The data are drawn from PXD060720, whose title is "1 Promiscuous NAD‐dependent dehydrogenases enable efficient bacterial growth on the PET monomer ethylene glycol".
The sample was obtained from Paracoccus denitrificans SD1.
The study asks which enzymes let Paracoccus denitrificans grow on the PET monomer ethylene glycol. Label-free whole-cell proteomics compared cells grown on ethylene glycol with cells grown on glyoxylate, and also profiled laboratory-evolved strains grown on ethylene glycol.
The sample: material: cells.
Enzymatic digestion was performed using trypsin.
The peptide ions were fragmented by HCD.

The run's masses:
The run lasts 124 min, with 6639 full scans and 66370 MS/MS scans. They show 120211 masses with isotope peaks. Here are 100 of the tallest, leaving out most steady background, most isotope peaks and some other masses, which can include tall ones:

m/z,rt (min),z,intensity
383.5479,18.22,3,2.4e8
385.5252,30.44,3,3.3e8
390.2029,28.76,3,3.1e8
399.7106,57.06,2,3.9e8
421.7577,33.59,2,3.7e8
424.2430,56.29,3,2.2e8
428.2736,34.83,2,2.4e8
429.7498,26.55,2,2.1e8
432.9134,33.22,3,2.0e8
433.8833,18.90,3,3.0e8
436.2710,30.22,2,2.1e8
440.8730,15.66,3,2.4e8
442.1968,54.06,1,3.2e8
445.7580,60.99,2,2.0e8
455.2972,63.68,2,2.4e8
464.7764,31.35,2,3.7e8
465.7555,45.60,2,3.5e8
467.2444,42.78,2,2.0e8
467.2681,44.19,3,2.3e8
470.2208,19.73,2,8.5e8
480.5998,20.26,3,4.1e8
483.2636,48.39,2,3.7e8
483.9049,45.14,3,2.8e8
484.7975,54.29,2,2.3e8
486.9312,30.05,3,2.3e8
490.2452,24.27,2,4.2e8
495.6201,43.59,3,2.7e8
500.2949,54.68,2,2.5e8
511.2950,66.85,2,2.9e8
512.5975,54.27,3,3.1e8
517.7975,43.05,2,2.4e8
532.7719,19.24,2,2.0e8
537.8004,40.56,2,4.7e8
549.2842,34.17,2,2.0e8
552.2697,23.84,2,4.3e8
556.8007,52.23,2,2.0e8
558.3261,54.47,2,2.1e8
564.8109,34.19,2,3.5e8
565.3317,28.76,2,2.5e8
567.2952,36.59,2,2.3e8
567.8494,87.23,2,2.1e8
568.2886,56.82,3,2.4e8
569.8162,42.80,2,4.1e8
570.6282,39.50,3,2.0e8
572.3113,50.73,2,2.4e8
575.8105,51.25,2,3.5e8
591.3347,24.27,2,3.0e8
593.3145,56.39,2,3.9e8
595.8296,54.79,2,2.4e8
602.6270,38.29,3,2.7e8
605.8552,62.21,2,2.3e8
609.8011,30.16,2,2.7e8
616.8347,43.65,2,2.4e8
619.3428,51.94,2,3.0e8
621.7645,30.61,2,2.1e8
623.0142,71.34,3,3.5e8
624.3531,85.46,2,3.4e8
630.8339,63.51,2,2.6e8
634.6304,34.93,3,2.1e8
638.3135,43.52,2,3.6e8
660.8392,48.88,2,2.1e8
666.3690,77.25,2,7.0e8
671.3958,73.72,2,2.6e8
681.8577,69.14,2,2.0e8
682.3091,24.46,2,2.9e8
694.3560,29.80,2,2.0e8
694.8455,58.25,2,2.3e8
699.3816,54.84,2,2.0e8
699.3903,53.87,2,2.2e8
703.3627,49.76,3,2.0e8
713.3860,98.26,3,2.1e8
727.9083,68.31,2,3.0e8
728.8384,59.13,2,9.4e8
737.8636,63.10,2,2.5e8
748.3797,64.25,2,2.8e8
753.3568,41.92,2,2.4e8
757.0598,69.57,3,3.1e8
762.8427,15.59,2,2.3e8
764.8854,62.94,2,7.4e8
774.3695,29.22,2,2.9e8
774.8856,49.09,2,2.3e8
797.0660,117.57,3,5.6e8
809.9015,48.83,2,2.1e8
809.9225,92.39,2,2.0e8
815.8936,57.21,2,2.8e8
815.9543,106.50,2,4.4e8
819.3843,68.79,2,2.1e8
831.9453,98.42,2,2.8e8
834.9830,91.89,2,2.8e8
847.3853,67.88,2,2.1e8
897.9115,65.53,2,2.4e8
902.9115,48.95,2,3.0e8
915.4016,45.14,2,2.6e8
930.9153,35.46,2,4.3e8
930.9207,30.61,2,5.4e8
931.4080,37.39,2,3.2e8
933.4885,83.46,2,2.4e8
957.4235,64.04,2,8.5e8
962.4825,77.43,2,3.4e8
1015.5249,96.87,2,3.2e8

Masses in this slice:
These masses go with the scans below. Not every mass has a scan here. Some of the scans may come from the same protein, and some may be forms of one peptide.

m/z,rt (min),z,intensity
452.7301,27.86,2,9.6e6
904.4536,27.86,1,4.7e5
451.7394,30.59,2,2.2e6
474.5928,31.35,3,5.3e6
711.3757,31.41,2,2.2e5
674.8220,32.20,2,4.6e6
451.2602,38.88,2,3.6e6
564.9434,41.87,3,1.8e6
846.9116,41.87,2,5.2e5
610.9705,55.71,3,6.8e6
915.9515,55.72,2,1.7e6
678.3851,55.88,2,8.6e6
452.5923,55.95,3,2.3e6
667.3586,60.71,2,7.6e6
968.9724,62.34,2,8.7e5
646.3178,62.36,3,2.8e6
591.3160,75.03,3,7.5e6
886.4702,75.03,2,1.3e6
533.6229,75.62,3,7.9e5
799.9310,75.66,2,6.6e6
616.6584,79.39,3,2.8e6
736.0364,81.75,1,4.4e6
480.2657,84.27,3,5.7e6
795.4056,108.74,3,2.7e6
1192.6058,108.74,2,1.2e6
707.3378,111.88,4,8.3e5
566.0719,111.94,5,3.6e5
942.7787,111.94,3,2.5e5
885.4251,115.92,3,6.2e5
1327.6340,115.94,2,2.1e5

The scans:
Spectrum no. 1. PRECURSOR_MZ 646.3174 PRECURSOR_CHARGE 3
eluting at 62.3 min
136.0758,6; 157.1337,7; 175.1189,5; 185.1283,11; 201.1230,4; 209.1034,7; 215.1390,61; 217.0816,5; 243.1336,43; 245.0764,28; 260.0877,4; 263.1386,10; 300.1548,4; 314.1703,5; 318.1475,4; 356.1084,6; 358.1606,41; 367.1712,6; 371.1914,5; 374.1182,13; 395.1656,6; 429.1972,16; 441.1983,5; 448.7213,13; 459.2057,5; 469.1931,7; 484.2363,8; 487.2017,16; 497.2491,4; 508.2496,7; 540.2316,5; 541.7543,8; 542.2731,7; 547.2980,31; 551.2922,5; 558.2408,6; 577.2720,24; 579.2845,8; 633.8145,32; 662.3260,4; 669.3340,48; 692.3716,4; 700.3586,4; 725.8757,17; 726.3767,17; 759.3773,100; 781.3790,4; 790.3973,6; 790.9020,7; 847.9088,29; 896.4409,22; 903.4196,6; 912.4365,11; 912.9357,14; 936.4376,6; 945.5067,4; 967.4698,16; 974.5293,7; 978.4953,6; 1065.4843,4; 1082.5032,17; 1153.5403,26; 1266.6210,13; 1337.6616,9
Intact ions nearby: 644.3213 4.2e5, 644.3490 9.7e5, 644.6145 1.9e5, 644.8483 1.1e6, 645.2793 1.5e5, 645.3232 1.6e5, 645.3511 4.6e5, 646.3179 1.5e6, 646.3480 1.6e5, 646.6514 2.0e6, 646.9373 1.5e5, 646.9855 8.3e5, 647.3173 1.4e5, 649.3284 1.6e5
Peptide: IEDELALADAHPDGARPF 99%
Protein: 2-methylcitrate dehydratase (Pden_1348, A1B1Q8)
Peaks accounted for: int(LA-CO) at 157.13; int(LA) at 185.13; int(AH) at 209.10; a2 at 215.14; int(ED-CO) at 217.08; b2 at 243.13; int(ED) at 245.08; y2 at 263.14; int(LAD) at 300.15; int(ELA) at 314.17; int(EDE-H2O) at 356.11; b3 at 358.16; y7-H2O++ at 371.19; int(EDE) at 374.12; int(ADAH) at 395.17; int(DELA) at 429.20; y8++ at 448.72; a4 at 459.21; b4-H2O at 469.19; y9++ at 484.24; b4 at 487.20; int(PDGAR) at 497.25; y10++ at 541.75; y5 at 547.30; y11++ at 577.27; y12++ at 633.81; y6 at 662.33; y13++ at 669.33; y14++ at 725.88; y14++ isotope at 726.38; y7 at 759.38; y15++ at 790.40; y15++ isotope at 790.90; y16++ at 847.91; y8 at 896.44; y17-H2O++ at 903.42; y17++ at 912.44; y17++ isotope at 912.94; y9 at 967.47; y10 at 1082.50; y11 at 1153.54; y12 at 1266.62; y13 at 1337.66

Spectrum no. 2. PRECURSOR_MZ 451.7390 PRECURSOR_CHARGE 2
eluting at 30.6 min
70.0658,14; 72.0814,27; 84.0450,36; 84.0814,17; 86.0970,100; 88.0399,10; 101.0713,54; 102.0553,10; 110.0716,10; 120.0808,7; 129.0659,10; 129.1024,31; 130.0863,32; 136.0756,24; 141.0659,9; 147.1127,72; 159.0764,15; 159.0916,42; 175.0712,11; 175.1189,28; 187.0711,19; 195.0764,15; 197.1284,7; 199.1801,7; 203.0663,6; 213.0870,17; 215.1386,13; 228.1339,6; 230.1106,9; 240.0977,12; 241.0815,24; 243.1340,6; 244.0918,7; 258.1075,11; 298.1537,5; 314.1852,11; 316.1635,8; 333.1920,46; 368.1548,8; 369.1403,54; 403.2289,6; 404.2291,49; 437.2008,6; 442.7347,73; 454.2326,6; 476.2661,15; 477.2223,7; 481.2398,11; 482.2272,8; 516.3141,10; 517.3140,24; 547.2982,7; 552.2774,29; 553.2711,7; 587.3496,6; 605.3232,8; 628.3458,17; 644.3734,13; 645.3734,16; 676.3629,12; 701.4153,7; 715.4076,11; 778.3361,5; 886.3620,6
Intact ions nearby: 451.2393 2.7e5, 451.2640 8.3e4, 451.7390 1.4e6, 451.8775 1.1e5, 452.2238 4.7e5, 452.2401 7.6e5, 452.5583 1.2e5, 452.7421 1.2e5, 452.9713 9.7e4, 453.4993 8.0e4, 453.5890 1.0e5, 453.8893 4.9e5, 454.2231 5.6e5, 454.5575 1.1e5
Peptide: QEQLAWK 99%
Protein: 2-methylcitrate dehydratase (Pden_1348, A1B1Q8)
Peaks accounted for: immonium E-H2O at 84.05; immonium K-NH3 at 84.08; immonium L/I at 86.10; a1 at 101.07; immonium E at 102.06; y1-H2O at 129.10; y1-NH3 at 130.09; y1 at 147.11; immonium W at 159.09; a2 at 230.11; b2-H2O at 240.10; b2-NH3 at 241.08; b2 at 258.11; y2-NH3 at 316.16; y2 at 333.19; b3-H2O at 368.15; b3-NH3 at 369.14; y3 at 404.23; p-H2O++ at 442.73; b4-H2O at 481.24; b4-NH3 at 482.23; y4 at 517.31; b5-H2O at 552.28; y5-NH3 at 628.35; y5 at 645.37

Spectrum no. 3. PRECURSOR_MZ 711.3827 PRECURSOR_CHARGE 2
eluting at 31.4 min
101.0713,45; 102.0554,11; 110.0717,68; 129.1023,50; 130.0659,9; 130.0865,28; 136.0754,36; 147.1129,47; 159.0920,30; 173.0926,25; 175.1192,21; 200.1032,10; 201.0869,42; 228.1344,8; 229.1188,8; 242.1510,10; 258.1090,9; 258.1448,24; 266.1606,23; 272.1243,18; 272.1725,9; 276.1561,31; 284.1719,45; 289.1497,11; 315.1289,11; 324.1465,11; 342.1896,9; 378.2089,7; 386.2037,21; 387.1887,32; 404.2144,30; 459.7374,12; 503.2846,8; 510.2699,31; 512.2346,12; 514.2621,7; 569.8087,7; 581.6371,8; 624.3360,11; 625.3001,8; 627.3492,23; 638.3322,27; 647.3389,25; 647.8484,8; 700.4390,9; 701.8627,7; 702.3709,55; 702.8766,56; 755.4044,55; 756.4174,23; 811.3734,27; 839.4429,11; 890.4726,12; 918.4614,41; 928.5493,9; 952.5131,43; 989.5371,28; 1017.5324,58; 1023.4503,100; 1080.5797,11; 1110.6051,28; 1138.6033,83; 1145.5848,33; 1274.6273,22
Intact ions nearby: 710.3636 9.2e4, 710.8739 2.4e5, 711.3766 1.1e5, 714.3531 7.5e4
Peptide: REEVIQYVQEK picked at isotope +1 80%
Peaks accounted for: immonium Q at 101.07; immonium E at 102.06; y1-H2O at 129.10; y1-NH3 at 130.09; immonium Y at 136.08; y1 at 147.11; y2-H2O at 258.14; y2 at 276.16; b6++ at 378.21; y3-H2O at 386.20; y3-NH3 at 387.19; y3 at 404.21; b7++ at 459.74; y4 at 503.28; b4 at 514.26; b5 at 627.35; p-H2O++ at 701.86; p-NH3++ at 702.37; p-NH3++ isotope at 702.88; b6 at 755.40; y7-NH3 at 890.47; b7 at 918.46; y8-NH3 at 989.54; b8 at 1017.53; b9 at 1145.58; b10 at 1274.63

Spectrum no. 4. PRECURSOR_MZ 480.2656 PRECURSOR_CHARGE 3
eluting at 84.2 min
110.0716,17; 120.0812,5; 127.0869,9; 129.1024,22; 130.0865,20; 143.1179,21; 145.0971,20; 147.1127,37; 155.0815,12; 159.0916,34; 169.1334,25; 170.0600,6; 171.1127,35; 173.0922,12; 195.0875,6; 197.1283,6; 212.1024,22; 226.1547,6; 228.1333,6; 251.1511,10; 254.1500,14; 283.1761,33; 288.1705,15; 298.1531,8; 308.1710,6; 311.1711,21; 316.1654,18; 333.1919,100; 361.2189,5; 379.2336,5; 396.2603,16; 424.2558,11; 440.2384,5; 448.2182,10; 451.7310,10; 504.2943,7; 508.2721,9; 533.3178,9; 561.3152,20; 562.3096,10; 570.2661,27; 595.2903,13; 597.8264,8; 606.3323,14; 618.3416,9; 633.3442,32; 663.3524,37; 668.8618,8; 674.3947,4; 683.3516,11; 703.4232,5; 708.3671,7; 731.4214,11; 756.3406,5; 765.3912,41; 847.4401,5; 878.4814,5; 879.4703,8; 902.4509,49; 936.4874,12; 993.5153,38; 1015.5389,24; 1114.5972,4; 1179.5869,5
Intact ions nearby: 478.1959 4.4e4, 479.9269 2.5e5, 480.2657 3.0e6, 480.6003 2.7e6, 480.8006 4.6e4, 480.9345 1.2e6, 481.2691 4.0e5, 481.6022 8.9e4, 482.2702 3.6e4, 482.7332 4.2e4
Peptide: LGGPVLHGIFDWK 99%
Protein: 2-methylcitrate dehydratase (Pden_1348, A1B1Q8)
Peaks accounted for: immonium H at 110.07; immonium F at 120.08; int(GP-CO) at 127.09; y1-H2O at 129.10; y1-NH3 at 130.09; a2 at 143.12; y1 at 147.11; int(GP) at 155.08; immonium W at 159.09; int(PV-CO) at 169.13; b2 at 171.11; int(HG) at 195.09; int(PV) at 197.13; int(GGP) at 212.10; b3 at 228.13; int(LH) at 251.15; int(GPV) at 254.15; int(LHG) at 308.17; int(GGPV) at 311.17; y2-NH3 at 316.17; y2 at 333.19; a5 at 396.26; b5 at 424.26; y3 at 448.22; y7++ at 451.73; int(PVLHG) at 504.29; y8++ at 508.27; y4 at 595.29; y10-NH3++ at 597.83; y10++ at 606.33; y12++ at 663.35; b7 at 674.39; a8 at 703.42; y5 at 708.37; b8 at 731.42; y6 at 765.39; y7 at 902.45; y8 at 1015.54; y9 at 1114.60

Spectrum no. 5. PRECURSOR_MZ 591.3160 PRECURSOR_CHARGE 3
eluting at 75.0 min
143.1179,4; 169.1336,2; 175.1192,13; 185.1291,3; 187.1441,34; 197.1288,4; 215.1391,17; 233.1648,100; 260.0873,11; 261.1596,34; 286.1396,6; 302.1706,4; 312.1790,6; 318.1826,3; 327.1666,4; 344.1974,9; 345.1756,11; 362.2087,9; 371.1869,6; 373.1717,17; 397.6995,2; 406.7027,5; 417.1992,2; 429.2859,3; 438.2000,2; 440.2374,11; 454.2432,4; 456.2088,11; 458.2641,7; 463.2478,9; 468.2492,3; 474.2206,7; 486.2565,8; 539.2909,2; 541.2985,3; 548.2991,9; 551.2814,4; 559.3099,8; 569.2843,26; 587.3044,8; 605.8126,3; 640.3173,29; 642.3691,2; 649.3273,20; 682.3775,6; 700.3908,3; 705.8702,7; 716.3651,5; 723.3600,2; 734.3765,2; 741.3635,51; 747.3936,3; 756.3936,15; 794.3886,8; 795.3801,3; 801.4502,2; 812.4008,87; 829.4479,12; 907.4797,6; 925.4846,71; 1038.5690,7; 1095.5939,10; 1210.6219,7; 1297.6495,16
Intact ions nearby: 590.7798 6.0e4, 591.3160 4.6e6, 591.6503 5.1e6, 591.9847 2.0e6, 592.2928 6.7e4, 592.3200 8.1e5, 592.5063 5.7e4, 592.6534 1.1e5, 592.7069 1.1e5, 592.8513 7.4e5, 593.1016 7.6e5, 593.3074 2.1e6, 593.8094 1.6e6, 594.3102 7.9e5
Peptide: FLTLSDGIIATAEQHR 99%
Protein: 2-methylcitrate dehydratase (Pden_1348, A1B1Q8)
Peaks accounted for: y1 at 175.12; int(IA) at 185.13; int(LT-CO) at 187.14; int(LT-H2O) at 197.13; int(LT) at 215.14; a2 at 233.16; int(SDG) at 260.09; b2 at 261.16; int(DGI) at 286.14; int(TLS) at 302.17; y2 at 312.18; b3-H2O at 344.20; b3 at 362.21; y6++ at 371.19; int(LSDG) at 373.17; y7-H2O++ at 397.70; y7++ at 406.70; int(TLSD) at 417.20; y3 at 440.24; y8-H2O++ at 454.24; y8++ at 463.25; y10-H2O++ at 539.29; y10++ at 548.30; y4 at 569.28; y11++ at 605.81; y5 at 640.32; y12++ at 649.33; y13++ at 705.87; b7-H2O at 716.37; y6-H2O at 723.36; b7 at 734.38; y6 at 741.36; y14-H2O++ at 747.39; y14++ at 756.39; y7-H2O at 794.39; y7-NH3 at 795.38; y7 at 812.40; b8-H2O at 829.45; y8-H2O at 907.48; y8 at 925.48; y9 at 1038.57; y10 at 1095.59; y11 at 1210.62; y12 at 1297.65

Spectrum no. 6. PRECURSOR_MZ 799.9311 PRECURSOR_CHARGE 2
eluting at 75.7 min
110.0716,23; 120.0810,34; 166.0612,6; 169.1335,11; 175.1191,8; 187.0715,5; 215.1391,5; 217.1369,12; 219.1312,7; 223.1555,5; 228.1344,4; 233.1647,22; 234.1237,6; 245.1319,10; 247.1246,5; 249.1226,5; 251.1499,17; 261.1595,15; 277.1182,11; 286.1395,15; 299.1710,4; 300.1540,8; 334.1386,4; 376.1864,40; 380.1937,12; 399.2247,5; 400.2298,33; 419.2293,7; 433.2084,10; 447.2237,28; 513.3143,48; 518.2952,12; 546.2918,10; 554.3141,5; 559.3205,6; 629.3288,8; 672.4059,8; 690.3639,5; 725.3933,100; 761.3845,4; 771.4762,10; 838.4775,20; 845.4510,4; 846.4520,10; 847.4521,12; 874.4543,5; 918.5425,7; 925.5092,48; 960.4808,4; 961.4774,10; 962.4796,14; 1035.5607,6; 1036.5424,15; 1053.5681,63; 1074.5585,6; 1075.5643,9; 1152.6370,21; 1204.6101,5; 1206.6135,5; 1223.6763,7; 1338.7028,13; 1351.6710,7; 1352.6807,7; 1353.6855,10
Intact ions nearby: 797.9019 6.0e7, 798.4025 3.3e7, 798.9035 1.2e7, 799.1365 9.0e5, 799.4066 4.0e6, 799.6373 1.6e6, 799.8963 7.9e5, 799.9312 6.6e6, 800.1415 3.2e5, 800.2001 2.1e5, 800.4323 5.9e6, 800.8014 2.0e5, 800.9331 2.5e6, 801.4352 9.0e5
Peptide: FLDAVQSLPDLPAGR 99%
Protein: 2-methylcitrate dehydratase (Pden_1348, A1B1Q8)
Peaks accounted for: immonium F at 120.08; y1 at 175.12; int(DA) at 187.07; int(VQ) at 228.13; a2 at 233.16; b2 at 261.16; int(DAV) at 286.14; int(AVQ) at 299.17; int(LDA) at 300.15; b3 at 376.19; int(LDAV) at 399.22; y4 at 400.23; a4 at 419.23; b4 at 447.22; y5 at 513.31; a5 at 518.30; b5 at 546.29; y7 at 725.39; b7 at 761.38; y8 at 838.48; y9 at 925.51; y10-H2O at 1035.56; y10-NH3 at 1036.54; y10 at 1053.57; y11 at 1152.64; y12 at 1223.68; y13 at 1338.70

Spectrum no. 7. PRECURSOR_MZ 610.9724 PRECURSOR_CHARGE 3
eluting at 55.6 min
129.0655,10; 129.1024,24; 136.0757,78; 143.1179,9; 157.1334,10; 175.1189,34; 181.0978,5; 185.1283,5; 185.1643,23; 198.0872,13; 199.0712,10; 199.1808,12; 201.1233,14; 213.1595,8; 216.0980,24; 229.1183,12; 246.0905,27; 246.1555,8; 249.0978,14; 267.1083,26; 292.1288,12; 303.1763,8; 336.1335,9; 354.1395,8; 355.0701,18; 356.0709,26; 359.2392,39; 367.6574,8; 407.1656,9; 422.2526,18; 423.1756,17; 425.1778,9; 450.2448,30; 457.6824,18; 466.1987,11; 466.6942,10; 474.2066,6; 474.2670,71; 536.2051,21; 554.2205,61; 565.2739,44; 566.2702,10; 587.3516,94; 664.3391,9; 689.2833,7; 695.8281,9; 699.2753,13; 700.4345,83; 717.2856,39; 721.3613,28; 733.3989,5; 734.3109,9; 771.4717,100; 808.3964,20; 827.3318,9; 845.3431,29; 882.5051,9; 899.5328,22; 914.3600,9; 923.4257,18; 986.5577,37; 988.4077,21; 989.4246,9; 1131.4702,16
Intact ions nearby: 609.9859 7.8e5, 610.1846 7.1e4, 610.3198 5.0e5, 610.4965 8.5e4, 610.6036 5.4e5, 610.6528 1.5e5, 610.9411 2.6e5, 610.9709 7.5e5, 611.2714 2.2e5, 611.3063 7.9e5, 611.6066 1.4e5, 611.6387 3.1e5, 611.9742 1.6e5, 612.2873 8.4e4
Peptide: EHSAEYQSQALIDLAR 99%
Protein: 2-methylcitrate dehydratase (Pden_1348, A1B1Q8)
Peaks accounted for: immonium Y at 136.08; int(AL-CO) at 157.13; y1 at 175.12; int(AL) at 185.13; int(QS-H2O) at 198.09; int(ID-CO) at 201.12; int(QS) at 216.10; int(ID) at 229.12; y2 at 246.16; b2-H2O at 249.10; b2 at 267.11; int(YQ) at 292.13; b3-H2O at 336.13; b3 at 354.14; y3 at 359.24; b4-H2O at 407.17; b7++ at 423.18; b4 at 425.18; b8-H2O++ at 457.68; b8++ at 466.69; y4 at 474.27; b5-H2O at 536.21; b5 at 554.22; y5 at 587.35; b6-H2O at 699.28; y6 at 700.43; b6 at 717.29; y7 at 771.47; b7-H2O at 827.33; b7 at 845.34; y8-NH3 at 882.51; y8 at 899.53; b8-H2O at 914.36; y9 at 986.56; b10 at 1131.47

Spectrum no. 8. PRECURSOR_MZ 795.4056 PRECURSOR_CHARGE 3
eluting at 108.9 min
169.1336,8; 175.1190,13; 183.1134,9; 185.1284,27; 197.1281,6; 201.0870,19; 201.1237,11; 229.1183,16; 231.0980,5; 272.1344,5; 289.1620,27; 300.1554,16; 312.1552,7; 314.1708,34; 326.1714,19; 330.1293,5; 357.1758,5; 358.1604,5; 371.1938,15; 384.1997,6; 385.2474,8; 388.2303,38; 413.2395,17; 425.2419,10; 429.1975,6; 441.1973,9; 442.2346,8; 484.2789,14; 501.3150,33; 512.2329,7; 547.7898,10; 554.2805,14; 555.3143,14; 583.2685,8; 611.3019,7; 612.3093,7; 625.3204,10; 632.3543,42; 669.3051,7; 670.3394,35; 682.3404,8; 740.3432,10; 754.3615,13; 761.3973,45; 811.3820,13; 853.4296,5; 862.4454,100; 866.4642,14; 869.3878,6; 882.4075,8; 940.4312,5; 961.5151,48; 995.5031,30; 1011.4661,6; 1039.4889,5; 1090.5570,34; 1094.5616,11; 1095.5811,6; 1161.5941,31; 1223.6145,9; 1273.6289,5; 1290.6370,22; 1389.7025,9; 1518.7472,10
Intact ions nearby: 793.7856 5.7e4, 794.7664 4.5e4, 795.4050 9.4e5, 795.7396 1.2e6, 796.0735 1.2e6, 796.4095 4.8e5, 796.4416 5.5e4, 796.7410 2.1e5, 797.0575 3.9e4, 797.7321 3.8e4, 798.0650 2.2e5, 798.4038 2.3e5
Peptide: IAEVAADPVEVEAEVTEMIVNR 99%
Protein: 2-methylcitrate dehydratase (Pden_1348, A1B1Q8)
Peaks accounted for: int(PV-CO) at 169.13; y1 at 175.12; int(VT-H2O) at 183.11; b2 at 185.13; int(PV) at 197.13; int(AE) at 201.09; int(VT) at 201.12; int(EV) at 229.12; int(TE) at 231.10; y2-NH3 at 272.13; y2 at 289.16; int(AEV) at 300.16; int(DPV) at 312.16; b3 at 314.17; int(PVE) at 326.17; int(EAE) at 330.13; int(VAAD) at 357.18; int(EVE) at 358.16; int(AEVA) at 371.19; a4 at 385.25; y3 at 388.23; b4 at 413.24; int(PVEV) at 425.24; int(EVEA) at 429.20; int(DPVE) at 441.20; b5 at 484.28; y4 at 501.32; int(PVEVE) at 554.28; b6 at 555.31; int(PVEVEA) at 625.32; y5 at 632.35; b7 at 670.34; y6 at 761.40; y7 at 862.45; b9 at 866.46; y8 at 961.52; b10 at 995.50; y9 at 1090.56; y10 at 1161.59; b12 at 1223.61; y11 at 1290.64; y12 at 1389.70; y13 at 1518.75

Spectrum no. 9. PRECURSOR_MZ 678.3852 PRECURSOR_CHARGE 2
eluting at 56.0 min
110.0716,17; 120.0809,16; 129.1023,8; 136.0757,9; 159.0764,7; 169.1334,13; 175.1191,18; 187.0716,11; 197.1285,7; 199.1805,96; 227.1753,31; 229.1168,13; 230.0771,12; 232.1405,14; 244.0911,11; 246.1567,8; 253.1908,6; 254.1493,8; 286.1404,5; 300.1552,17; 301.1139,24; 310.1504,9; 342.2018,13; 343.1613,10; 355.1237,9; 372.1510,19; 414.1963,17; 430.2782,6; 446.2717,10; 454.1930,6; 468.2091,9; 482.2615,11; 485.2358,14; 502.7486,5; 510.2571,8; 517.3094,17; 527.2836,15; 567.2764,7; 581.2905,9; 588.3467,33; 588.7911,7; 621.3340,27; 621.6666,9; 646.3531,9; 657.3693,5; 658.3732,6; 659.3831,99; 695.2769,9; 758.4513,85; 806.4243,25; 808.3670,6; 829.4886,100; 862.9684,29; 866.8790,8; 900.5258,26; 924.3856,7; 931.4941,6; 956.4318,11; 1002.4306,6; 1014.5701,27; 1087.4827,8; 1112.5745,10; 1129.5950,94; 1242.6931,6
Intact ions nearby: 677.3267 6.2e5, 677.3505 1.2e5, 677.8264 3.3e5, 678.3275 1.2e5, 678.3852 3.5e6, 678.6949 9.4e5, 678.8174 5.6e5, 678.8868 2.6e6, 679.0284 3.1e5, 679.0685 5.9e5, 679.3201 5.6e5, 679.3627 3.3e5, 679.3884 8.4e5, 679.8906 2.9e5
Peptide: IIDNAAVAAASLAR 99%
Protein: 2-methylcitrate dehydratase (Pden_1348, A1B1Q8)
Peaks accounted for: int(AS) at 159.08; y1 at 175.12; a2 at 199.18; b2 at 227.18; int(ID) at 229.12; int(DN) at 230.08; y2 at 246.16; int(DNA) at 301.11; b3 at 342.20; int(IDN) at 343.16; int(DNAA) at 372.15; int(IDNA) at 414.20; y4 at 446.27; b5-NH3 at 510.26; y5 at 517.31; b5 at 527.28; b6-NH3 at 581.29; y6 at 588.35; y7 at 659.38; y8 at 758.45; y9 at 829.49; y10 at 900.53; y11 at 1014.57; y12-NH3 at 1112.57; y12 at 1129.60

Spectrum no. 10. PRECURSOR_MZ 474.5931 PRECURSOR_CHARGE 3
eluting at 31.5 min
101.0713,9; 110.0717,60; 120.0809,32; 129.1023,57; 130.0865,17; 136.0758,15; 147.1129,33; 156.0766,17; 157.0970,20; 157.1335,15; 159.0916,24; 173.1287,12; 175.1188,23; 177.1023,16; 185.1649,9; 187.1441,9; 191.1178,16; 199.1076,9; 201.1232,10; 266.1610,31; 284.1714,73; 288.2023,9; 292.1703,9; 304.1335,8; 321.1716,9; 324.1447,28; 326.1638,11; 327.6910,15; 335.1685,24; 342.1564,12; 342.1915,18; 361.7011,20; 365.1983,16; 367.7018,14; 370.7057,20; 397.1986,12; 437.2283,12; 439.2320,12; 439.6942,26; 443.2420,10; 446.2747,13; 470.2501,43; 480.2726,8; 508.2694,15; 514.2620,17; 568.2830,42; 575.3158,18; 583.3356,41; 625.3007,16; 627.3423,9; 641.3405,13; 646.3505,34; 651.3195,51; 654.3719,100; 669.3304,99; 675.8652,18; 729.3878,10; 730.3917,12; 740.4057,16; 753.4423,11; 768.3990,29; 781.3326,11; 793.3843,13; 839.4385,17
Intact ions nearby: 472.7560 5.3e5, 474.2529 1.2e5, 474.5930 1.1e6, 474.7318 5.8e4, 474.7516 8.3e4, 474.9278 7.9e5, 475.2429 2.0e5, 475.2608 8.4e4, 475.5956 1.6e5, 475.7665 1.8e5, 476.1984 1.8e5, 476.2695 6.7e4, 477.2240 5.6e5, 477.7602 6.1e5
Peptide: ANRPETVALWHK 99%
Protein: 2-methylcitrate dehydratase (Pden_1348, A1B1Q8)
Peaks accounted for: immonium H at 110.07; y1-H2O at 129.10; y1-NH3 at 130.09; y1 at 147.11; immonium W at 159.09; int(TV-CO) at 173.13; int(TV) at 201.12; y2-H2O at 266.16; y2 at 284.17; y4++ at 292.17; int(WH) at 324.14; b6-H2O++ at 326.16; y5++ at 327.69; b6++ at 335.17; b3 at 342.19; int(LWH) at 437.23; y3 at 470.25; int(ALWH) at 508.27; b5 at 568.28; y4 at 583.34; a6 at 641.34; b6-H2O at 651.32; y5 at 654.37; b6 at 669.33; y11++ at 675.87; a7 at 740.41; y6 at 753.44; b7 at 768.40; b8 at 839.44
Probably co-isolated: GVM[Oxidation]AELTGR, 2+, precursor 475.24. Ions: b2 at 157.10; y1 at 175.12; b3 at 304.13; y4 at 446.27; y5 at 575.32; y6 at 646.35; y7 at 793.38

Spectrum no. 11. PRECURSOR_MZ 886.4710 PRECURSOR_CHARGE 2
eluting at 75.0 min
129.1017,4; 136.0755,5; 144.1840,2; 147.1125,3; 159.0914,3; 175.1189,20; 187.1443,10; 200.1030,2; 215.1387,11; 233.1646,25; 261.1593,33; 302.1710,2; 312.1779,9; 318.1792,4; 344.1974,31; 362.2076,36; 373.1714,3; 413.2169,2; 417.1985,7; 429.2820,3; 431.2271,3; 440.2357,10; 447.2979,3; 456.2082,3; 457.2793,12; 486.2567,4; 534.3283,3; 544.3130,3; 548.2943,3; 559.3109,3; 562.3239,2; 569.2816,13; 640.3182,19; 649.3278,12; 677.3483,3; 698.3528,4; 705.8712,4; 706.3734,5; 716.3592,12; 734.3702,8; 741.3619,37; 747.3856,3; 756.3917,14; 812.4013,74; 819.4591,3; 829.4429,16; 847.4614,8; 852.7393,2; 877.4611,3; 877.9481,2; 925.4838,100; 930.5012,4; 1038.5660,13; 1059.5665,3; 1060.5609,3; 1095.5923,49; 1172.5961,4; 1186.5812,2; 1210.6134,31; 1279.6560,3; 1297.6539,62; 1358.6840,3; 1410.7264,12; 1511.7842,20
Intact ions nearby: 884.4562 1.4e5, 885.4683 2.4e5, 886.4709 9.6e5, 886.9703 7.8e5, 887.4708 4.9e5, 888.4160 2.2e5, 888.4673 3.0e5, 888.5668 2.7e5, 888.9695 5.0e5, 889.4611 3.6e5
The same neutral mass as scan 5, in a different charge state and at about the same time. Recurring here: that scan's y9, y10, y10++, y11, y12, y12++, y13++ and y14++.
Peptide: FLTLSDGIIATAEQHR 99%
Protein: 2-methylcitrate dehydratase (Pden_1348, A1B1Q8)
Peaks accounted for: y1 at 175.12; int(LT-CO) at 187.14; int(LT) at 215.14; a2 at 233.16; b2 at 261.16; int(TLS) at 302.17; y2 at 312.18; b3-H2O at 344.20; b3 at 362.21; int(LSDG) at 373.17; int(TLSD) at 417.20; y3 at 440.24; b4-H2O at 457.28; a5 at 534.33; b5-H2O at 544.31; y10++ at 548.29; b5 at 562.32; y4 at 569.28; y5 at 640.32; y12++ at 649.33; b6 at 677.35; y13++ at 705.87; a7 at 706.37; b7-H2O at 716.36; b7 at 734.37; y6 at 741.36; y14-H2O++ at 747.39; y14++ at 756.39; y7 at 812.40; a8 at 819.46; b8-H2O at 829.44; b8 at 847.46; p-H2O++ at 877.46; p-NH3++ at 877.95; y8 at 925.48; y9 at 1038.57; y10 at 1095.59; y11 at 1210.61; y12 at 1297.65; y13 at 1410.73; y14 at 1511.78

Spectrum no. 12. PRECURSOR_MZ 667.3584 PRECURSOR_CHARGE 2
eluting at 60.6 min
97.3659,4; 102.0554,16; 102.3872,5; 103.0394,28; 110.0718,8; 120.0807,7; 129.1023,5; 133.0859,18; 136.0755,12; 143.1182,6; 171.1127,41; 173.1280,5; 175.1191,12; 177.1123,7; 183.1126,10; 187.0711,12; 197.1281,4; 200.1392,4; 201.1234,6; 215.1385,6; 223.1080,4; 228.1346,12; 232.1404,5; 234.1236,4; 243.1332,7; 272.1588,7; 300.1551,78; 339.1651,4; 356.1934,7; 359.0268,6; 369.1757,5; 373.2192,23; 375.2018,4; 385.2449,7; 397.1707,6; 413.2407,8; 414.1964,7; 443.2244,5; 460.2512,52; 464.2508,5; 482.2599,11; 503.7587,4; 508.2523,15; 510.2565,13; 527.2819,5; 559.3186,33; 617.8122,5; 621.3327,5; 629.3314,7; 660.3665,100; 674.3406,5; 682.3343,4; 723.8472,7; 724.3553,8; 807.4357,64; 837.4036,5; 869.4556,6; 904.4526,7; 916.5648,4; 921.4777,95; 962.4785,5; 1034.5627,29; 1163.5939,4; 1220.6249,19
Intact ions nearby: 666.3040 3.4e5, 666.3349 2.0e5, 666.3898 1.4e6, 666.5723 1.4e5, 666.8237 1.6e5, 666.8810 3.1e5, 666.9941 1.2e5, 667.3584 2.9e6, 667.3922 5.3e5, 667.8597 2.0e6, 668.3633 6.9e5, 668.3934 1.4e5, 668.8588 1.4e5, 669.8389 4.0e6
Peptide: LGELNFTVSPTR 99%
Protein: 2-methylcitrate dehydratase (Pden_1348, A1B1Q8)
Peaks accounted for: immonium E at 102.06; immonium F at 120.08; a2 at 143.12; b2 at 171.11; int(TV-CO) at 173.13; y1 at 175.12; int(TV-H2O) at 183.11; int(GE) at 187.07; int(LN-CO) at 200.14; int(TV) at 201.12; int(EL-CO) at 215.14; int(LN) at 228.13; int(EL) at 243.13; a3 at 272.16; b3 at 300.16; y3-NH3 at 356.19; y3 at 373.22; int(LNF) at 375.20; a4 at 385.24; b4 at 413.24; int(GELN) at 414.20; y4-NH3 at 443.22; y4 at 460.25; b5-NH3 at 510.26; b5 at 527.28; y5 at 559.32; y6 at 660.37; y7 at 807.44; y8-NH3 at 904.45; y8 at 921.48; y9 at 1034.56; y10 at 1163.59; y11 at 1220.62

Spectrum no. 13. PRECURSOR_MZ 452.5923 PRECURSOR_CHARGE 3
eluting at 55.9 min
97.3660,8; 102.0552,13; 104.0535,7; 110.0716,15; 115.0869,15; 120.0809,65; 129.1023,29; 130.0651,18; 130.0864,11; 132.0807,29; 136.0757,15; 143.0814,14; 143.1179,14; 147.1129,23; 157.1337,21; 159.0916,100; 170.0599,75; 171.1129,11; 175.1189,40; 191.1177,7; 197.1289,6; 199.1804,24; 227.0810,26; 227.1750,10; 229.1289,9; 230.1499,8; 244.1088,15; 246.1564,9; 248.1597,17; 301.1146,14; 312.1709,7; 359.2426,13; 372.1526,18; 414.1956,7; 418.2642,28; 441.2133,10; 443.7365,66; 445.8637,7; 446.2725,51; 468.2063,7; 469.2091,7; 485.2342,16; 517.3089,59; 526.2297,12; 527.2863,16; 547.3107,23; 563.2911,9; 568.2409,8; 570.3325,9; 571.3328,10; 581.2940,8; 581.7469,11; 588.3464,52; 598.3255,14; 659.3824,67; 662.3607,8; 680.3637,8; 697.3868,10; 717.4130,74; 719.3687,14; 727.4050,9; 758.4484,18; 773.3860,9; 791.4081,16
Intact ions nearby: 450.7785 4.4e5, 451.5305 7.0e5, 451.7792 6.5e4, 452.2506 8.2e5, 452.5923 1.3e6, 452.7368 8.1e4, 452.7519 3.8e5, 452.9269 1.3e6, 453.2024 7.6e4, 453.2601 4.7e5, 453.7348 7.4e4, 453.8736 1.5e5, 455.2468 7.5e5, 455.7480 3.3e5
The same neutral mass as scan 9, at another charge and at about the same time. Recurring here: that scan's b5, y1, y2, y4, y5, y6, y7 and y8.
Peptide: IIDNAAVAAASLAR 99%
Protein: 2-methylcitrate dehydratase (Pden_1348, A1B1Q8)
Peaks accounted for: y1 at 175.12; a2 at 199.18; b2 at 227.18; y2-NH3 at 229.13; y2 at 246.16; int(DNA) at 301.11; y3 at 359.24; int(DNAA) at 372.15; int(IDNA) at 414.20; y4 at 446.27; y5 at 517.31; b5 at 527.29; y6-H2O at 570.33; b6-NH3 at 581.29; y6 at 588.35; b6 at 598.33; y7 at 659.38; b7-NH3 at 680.36; b7 at 697.39; y8 at 758.45

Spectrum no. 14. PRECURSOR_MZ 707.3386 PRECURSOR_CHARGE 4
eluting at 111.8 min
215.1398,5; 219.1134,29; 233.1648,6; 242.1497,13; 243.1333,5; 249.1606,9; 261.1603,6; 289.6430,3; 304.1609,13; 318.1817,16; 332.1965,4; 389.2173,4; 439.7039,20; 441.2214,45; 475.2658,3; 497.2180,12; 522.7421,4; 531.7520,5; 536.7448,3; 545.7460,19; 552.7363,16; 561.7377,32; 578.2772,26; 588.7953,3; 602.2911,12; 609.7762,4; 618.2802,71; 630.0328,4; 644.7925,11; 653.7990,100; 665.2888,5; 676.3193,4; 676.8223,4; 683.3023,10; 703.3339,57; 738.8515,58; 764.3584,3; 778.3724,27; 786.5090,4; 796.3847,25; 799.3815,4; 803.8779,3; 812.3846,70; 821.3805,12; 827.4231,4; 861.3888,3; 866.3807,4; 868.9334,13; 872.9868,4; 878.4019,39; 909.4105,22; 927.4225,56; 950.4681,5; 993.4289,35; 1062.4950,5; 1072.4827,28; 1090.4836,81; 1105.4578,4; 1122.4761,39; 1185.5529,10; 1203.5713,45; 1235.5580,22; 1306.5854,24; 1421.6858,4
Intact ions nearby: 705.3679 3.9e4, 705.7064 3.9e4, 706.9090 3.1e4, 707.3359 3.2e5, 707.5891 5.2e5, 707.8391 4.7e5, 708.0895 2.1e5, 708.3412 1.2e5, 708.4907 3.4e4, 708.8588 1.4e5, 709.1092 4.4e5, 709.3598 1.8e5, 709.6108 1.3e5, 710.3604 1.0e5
Peptide: ETLDHSIMYIFAVALEDGGWHHER 99%
Protein: 2-methylcitrate dehydratase (Pden_1348, A1B1Q8)
Peaks accounted for: int(TL) at 215.14; int(FA) at 219.11; int(IF-CO) at 233.16; int(AVA) at 242.15; int(LE) at 243.13; int(IF) at 261.16; y4++ at 289.64; y2 at 304.16; int(FAV) at 318.18; int(IFA) at 332.20; int(FAVA) at 389.22; y7++ at 439.70; y3 at 441.22; y8++ at 497.22; b9-H2O++ at 536.74; b9++ at 545.75; y9-H2O++ at 552.74; y9++ at 561.74; y4 at 578.28; b10++ at 602.29; y10++ at 618.28; y11-H2O++ at 644.79; y11++ at 653.80; b6-H2O at 665.29; b6 at 683.30; y12++ at 703.33; y13++ at 738.85; y5 at 764.36; b7-H2O at 778.37; b7 at 796.38; y14-NH3++ at 803.88; y14++ at 812.38; y6 at 821.38; y15++ at 868.93; y7 at 878.40; b8-H2O at 909.41; b8 at 927.42; y16++ at 950.47; y8 at 993.43; a9 at 1062.50; b9-H2O at 1072.48; b9 at 1090.48; y9-NH3 at 1105.46; y9 at 1122.48; b10-H2O at 1185.55; b10 at 1203.57; y10 at 1235.56; y11 at 1306.59; b12 at 1421.69

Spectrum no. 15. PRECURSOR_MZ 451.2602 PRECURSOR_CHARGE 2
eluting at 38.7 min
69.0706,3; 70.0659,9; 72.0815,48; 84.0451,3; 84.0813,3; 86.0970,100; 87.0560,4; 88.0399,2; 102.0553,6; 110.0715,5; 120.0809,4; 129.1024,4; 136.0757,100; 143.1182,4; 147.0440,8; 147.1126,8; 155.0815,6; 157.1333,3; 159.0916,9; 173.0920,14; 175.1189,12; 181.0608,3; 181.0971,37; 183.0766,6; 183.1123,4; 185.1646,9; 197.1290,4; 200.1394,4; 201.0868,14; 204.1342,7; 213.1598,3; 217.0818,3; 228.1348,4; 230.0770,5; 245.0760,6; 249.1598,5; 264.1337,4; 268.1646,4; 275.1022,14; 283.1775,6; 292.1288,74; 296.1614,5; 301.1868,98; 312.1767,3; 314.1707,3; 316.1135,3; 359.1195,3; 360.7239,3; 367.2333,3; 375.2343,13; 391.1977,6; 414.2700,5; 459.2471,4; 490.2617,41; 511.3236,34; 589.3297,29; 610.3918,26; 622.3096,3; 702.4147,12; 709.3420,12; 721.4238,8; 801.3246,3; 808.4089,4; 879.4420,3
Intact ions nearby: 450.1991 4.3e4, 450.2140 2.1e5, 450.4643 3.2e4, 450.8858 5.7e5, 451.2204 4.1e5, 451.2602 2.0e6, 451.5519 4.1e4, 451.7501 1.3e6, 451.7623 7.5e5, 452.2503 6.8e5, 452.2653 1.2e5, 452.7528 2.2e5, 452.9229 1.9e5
Peptide: YQVPLPGK 99%
Protein: 2-methylcitrate dehydratase (Pden_1348, A1B1Q8)
Peaks accounted for: immonium P at 70.07; immonium V at 72.08; immonium Q-NH3 at 84.05; immonium K-NH3 at 84.08; immonium L/I at 86.10; y1-H2O at 129.10; immonium Y at 136.08; y1 at 147.11; int(PG) at 155.08; int(VP) at 197.13; int(QV-CO) at 200.14; y2 at 204.13; int(QV) at 228.13; a2 at 264.13; int(LPG) at 268.16; b2-NH3 at 275.10; y3-H2O at 283.18; b2 at 292.13; y3 at 301.19; b3 at 391.20; y4 at 414.27; y5 at 511.32; y6 at 610.39; y7-NH3 at 721.42
Probably co-isolated: EALVDSLR, 2+, precursor 451.75. Ions: y1 at 175.12; b2 at 201.09; b3 at 314.17; y3 at 375.23; y4 at 490.26; y5 at 589.33; y6 at 702.41

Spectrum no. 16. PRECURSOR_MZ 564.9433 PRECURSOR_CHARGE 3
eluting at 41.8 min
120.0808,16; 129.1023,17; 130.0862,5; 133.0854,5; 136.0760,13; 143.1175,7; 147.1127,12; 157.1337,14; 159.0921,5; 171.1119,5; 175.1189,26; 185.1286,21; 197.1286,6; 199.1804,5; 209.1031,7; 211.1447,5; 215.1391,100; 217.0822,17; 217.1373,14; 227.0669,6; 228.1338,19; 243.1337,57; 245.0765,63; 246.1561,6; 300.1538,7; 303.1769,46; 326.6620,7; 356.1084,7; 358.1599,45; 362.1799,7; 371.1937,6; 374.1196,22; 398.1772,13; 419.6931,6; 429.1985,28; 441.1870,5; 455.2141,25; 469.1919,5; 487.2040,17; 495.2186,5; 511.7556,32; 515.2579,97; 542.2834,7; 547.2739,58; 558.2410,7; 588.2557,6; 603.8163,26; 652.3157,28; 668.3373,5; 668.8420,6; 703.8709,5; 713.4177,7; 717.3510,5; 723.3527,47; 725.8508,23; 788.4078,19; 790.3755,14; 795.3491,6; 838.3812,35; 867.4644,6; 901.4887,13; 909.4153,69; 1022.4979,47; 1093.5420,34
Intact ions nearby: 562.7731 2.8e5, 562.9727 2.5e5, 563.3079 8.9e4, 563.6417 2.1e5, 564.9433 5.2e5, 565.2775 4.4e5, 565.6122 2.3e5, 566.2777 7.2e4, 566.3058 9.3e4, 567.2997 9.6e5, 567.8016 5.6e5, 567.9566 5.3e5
Against scan 1, this peptide measures about 244.12 Da lighter. Recurring here: scan 1's b2, b3 and b4. Shifted by that mass, divided by the ion's charge: that scan's y5 to 303.18 (y3 here), y7 to 515.26 (y5 here), y8 to 652.32 (y6 here), y8++ to 326.66 (y6++ here), y9 to 723.35 (y7 here).
Peptide: IEDELALADAHPDGAR 99%
Protein: 2-methylcitrate dehydratase (Pden_1348, A1B1Q8)
Peaks accounted for: int(LA-CO) at 157.13; y1 at 175.12; int(LA) at 185.13; int(AH) at 209.10; a2 at 215.14; int(ED-CO) at 217.08; int(ED-H2O) at 227.07; b2 at 243.13; int(ED) at 245.08; y2 at 246.16; int(LAD) at 300.15; y3 at 303.18; y6++ at 326.66; int(EDE-H2O) at 356.11; b3 at 358.16; y7++ at 362.18; int(ALAD) at 371.19; int(EDE) at 374.12; y8++ at 419.69; int(DELA) at 429.20; y9++ at 455.21; b4-H2O at 469.19; b4 at 487.20; y10++ at 511.76; y5 at 515.26; y11++ at 547.27; y12++ at 603.82; y6 at 652.32; y13++ at 668.34; y13++ isotope at 668.84; y7 at 723.35; y14++ at 725.85; y15++ at 790.38; y8 at 838.38; y9 at 909.42; y10 at 1022.50; y11 at 1093.54

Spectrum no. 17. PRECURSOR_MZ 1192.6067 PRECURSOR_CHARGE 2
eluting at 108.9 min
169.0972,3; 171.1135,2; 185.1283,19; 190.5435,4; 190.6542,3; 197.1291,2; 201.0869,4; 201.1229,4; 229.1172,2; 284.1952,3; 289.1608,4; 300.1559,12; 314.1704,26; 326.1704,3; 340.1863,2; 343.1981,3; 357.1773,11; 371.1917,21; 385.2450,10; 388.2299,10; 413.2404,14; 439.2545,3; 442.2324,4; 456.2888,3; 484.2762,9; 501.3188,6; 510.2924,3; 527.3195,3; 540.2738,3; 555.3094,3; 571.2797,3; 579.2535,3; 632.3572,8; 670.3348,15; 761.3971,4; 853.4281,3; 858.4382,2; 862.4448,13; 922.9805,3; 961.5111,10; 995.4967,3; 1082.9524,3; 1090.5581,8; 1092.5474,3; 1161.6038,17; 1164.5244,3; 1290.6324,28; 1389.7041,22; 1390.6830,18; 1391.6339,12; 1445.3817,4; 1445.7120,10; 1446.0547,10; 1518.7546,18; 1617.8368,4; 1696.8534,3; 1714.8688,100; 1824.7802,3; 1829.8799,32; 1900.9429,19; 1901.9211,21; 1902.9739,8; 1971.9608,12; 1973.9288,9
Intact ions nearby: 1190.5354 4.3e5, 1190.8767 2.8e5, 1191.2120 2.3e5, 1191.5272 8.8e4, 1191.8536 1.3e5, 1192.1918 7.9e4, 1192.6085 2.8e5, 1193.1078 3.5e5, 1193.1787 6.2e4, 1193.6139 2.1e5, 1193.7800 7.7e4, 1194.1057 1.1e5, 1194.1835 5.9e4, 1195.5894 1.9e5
Same neutral mass as scan 8, in a different charge state and at about the same time. The peaks in common include scan 8's y6, y7, y8, y9, y10, y11, y12 and y13.
Peptide: IAEVAADPVEVEAEVTEMIVNR 99%
Protein: 2-methylcitrate dehydratase (Pden_1348, A1B1Q8)
Peaks accounted for: int(VA) at 171.11; b2 at 185.13; int(PV) at 197.13; int(AE) at 201.09; int(VT) at 201.12; int(EV) at 229.12; y2 at 289.16; int(AEV) at 300.16; b3 at 314.17; int(PVE) at 326.17; int(VAAD) at 357.18; int(AEVA) at 371.19; a4 at 385.25; y3 at 388.23; b4 at 413.24; b5 at 484.28; y4 at 501.32; a6 at 527.32; b6 at 555.31; y5 at 632.36; b7 at 670.33; y6 at 761.40; y7 at 862.44; y8 at 961.51; b10 at 995.50; y9 at 1090.56; y10 at 1161.60; y11 at 1290.63; y12 at 1389.70; y13 at 1518.75; y14 at 1617.84; y15-H2O at 1696.85; y15 at 1714.87; y16 at 1829.88; y17 at 1900.94; y18 at 1971.96

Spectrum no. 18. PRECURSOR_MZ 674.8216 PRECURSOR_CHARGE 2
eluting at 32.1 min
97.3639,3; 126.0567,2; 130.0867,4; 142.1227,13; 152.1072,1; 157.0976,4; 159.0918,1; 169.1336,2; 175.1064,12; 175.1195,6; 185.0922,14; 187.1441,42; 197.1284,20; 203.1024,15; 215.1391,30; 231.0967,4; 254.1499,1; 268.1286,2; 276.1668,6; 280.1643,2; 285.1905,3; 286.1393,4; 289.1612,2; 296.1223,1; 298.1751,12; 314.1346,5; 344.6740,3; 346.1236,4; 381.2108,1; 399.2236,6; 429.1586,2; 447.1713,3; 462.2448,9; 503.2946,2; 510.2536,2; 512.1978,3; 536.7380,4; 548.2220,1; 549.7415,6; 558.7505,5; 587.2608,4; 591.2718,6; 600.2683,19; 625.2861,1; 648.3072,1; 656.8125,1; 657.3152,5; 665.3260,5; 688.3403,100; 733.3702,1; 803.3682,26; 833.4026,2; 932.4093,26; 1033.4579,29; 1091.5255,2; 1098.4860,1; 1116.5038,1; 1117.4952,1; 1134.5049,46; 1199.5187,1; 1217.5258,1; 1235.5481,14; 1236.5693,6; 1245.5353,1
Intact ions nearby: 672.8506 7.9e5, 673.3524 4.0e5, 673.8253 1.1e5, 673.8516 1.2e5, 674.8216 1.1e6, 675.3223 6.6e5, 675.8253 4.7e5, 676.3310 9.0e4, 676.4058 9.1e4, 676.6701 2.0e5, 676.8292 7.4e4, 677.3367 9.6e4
Peptide: ITTTEDPEWTR 99%
Protein: 2-methylcitrate dehydratase (Pden_1348, A1B1Q8)
Peaks accounted for: immonium W at 159.09; int(TT-CO) at 175.11; y1 at 175.12; int(TT-H2O) at 185.09; a2 at 187.14; b2-H2O at 197.13; int(TT) at 203.10; b2 at 215.14; int(TE) at 231.10; y2 at 276.17; b3-H2O at 298.18; y5++ at 344.67; int(TED) at 346.12; b4-H2O at 399.22; int(TTED) at 447.17; y3 at 462.24; y9-H2O++ at 558.75; y5 at 688.34; y6 at 803.37; y7 at 932.41; y8 at 1033.46; y9-H2O at 1116.50; y9 at 1134.50; y10 at 1235.55

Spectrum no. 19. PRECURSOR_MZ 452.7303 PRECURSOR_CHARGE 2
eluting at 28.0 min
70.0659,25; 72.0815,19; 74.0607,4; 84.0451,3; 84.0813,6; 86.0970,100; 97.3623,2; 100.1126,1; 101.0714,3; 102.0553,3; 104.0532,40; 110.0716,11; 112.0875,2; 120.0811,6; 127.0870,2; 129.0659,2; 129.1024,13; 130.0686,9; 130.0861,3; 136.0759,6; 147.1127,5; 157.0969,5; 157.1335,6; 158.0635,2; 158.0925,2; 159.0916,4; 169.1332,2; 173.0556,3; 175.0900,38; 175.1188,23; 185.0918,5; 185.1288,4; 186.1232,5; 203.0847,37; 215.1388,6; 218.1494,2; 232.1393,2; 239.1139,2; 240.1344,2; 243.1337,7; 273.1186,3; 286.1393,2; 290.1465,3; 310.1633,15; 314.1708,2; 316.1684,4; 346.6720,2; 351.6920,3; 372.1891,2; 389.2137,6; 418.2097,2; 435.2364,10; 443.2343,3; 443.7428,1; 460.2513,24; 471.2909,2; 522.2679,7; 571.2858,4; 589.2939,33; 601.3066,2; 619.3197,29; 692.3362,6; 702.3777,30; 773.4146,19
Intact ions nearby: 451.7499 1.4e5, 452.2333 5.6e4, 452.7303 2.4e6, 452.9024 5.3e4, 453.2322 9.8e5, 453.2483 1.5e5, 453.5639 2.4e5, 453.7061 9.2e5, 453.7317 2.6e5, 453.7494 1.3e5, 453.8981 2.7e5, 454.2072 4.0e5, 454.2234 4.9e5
Peptide: MAIEAVDR 99%
Protein: 2-methylcitrate dehydratase (Pden_1348, A1B1Q8)
Peaks accounted for: immonium V at 72.08; immonium E-H2O at 84.05; immonium L/I at 86.10; immonium E at 102.06; immonium M at 104.05; immonium R-NH3 at 112.09; int(AI-CO) at 157.13; y1-NH3 at 158.09; a2 at 175.09; y1 at 175.12; int(AI) at 185.13; b2 at 203.08; int(IE-CO) at 215.14; int(IE) at 243.13; y2-NH3 at 273.12; y2 at 290.15; int(AIE) at 314.17; b3 at 316.17; y6++ at 351.69; y3-NH3 at 372.19; y3 at 389.21; y4 at 460.25; y5-H2O at 571.29; y5 at 589.29; y6 at 702.38; y7 at 773.41
Probably co-isolated: GDLPSPYR, 2+, precursor 452.73. Ions: b2 at 173.06; b3 at 286.14; y3 at 435.24; y4 at 522.27; y5 at 619.32

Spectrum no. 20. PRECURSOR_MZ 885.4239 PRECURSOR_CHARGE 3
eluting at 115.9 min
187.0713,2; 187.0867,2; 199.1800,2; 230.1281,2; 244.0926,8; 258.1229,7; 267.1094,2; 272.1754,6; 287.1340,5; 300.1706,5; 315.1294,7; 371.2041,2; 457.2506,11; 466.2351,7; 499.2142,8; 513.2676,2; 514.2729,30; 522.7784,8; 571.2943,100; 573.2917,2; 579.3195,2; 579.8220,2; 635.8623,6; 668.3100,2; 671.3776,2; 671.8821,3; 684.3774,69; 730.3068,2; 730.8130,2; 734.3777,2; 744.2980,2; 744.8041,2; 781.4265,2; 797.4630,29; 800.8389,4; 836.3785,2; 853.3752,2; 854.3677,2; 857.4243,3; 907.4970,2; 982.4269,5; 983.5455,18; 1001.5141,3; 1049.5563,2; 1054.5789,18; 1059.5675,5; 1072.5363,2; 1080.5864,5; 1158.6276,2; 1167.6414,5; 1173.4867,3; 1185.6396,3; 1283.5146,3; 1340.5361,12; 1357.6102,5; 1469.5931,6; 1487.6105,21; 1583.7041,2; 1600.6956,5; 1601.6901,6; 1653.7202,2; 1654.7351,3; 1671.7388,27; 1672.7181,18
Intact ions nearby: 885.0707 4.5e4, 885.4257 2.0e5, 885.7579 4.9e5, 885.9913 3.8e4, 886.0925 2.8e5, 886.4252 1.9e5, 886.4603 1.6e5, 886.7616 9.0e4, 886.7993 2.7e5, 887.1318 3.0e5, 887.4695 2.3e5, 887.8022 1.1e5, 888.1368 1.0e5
Peptide: GEGAPSPAWEGEDGFIAWLLGGPNAR 99%
Protein: 2-methylcitrate dehydratase (Pden_1348, A1B1Q8)
Peaks accounted for: b2 at 187.07; int(AW-CO) at 230.13; b3 at 244.09; int(AW) at 258.12; int(WL-CO) at 272.18; a4 at 287.13; int(WL) at 300.17; b4 at 315.13; y4 at 457.25; b6 at 499.21; y5 at 514.27; y6 at 571.29; y7 at 684.38; y8 at 797.46; b9 at 853.38; b10 at 982.43; y9 at 983.55; y10 at 1054.58; b13 at 1283.51; b14 at 1340.54; b15-H2O at 1469.59; b15 at 1487.61; b16 at 1600.70; b16 isotope at 1601.69; b17-H2O at 1653.72; b17-H2O isotope at 1654.74; b17 at 1671.74

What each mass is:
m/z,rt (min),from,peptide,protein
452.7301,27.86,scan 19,MAIEAVDR,2-methylcitrate dehydratase (A1B1Q8)
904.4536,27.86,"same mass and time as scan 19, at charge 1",MAIEAVDR,2-methylcitrate dehydratase (A1B1Q8)
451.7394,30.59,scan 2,QEQLAWK,2-methylcitrate dehydratase (A1B1Q8)
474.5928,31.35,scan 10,ANRPETVALWHK,2-methylcitrate dehydratase (A1B1Q8)
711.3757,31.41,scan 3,REEVIQYVQEK picked at isotope +1 (uncertain),-
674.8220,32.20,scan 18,ITTTEDPEWTR,2-methylcitrate dehydratase (A1B1Q8)
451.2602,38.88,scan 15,YQVPLPGK,2-methylcitrate dehydratase (A1B1Q8)
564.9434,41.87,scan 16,IEDELALADAHPDGAR,2-methylcitrate dehydratase (A1B1Q8)
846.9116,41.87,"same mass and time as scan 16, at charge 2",IEDELALADAHPDGAR,2-methylcitrate dehydratase (A1B1Q8)
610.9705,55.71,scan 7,EHSAEYQSQALIDLAR,2-methylcitrate dehydratase (A1B1Q8)
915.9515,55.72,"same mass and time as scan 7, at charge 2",EHSAEYQSQALIDLAR,2-methylcitrate dehydratase (A1B1Q8)
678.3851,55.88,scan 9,IIDNAAVAAASLAR,2-methylcitrate dehydratase (A1B1Q8)
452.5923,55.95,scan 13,IIDNAAVAAASLAR,2-methylcitrate dehydratase (A1B1Q8)
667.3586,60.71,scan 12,LGELNFTVSPTR,2-methylcitrate dehydratase (A1B1Q8)
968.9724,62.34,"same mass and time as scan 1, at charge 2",IEDELALADAHPDGARPF,2-methylcitrate dehydratase (A1B1Q8)
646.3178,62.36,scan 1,IEDELALADAHPDGARPF,2-methylcitrate dehydratase (A1B1Q8)
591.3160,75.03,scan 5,FLTLSDGIIATAEQHR,2-methylcitrate dehydratase (A1B1Q8)
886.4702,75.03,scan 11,FLTLSDGIIATAEQHR,2-methylcitrate dehydratase (A1B1Q8)
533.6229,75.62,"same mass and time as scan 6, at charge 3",FLDAVQSLPDLPAGR,2-methylcitrate dehydratase (A1B1Q8)
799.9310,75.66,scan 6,FLDAVQSLPDLPAGR,2-methylcitrate dehydratase (A1B1Q8)
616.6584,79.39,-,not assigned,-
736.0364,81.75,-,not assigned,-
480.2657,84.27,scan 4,LGGPVLHGIFDWK,2-methylcitrate dehydratase (A1B1Q8)
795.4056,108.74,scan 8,IAEVAADPVEVEAEVTEMIVNR,2-methylcitrate dehydratase (A1B1Q8)
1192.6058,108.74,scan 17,IAEVAADPVEVEAEVTEMIVNR,2-methylcitrate dehydratase (A1B1Q8)
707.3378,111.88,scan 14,ETLDHSIMYIFAVALEDGGWHHER,2-methylcitrate dehydratase (A1B1Q8)
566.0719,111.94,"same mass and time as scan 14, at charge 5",ETLDHSIMYIFAVALEDGGWHHER,2-methylcitrate dehydratase (A1B1Q8)
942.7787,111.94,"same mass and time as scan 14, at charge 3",ETLDHSIMYIFAVALEDGGWHHER,2-methylcitrate dehydratase (A1B1Q8)
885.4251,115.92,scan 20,GEGAPSPAWEGEDGFIAWLLGGPNAR,2-methylcitrate dehydratase (A1B1Q8)
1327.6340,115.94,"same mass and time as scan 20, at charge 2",GEGAPSPAWEGEDGFIAWLLGGPNAR,2-methylcitrate dehydratase (A1B1Q8)

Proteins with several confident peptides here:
- Scans 1, 2, 4, 5, 6, 7, 8, 9, 10, 11, 12, 13, 14, 15, 16, 17, 18, 19 and 20: 16 peptides of 2-methylcitrate dehydratase (Pden_1348, A1B1Q8). These scans cover residues 18-60, 231-238, 242-275, 289-304, 348-371, 378-400, 426-443 and 452-507 of its 507 residues.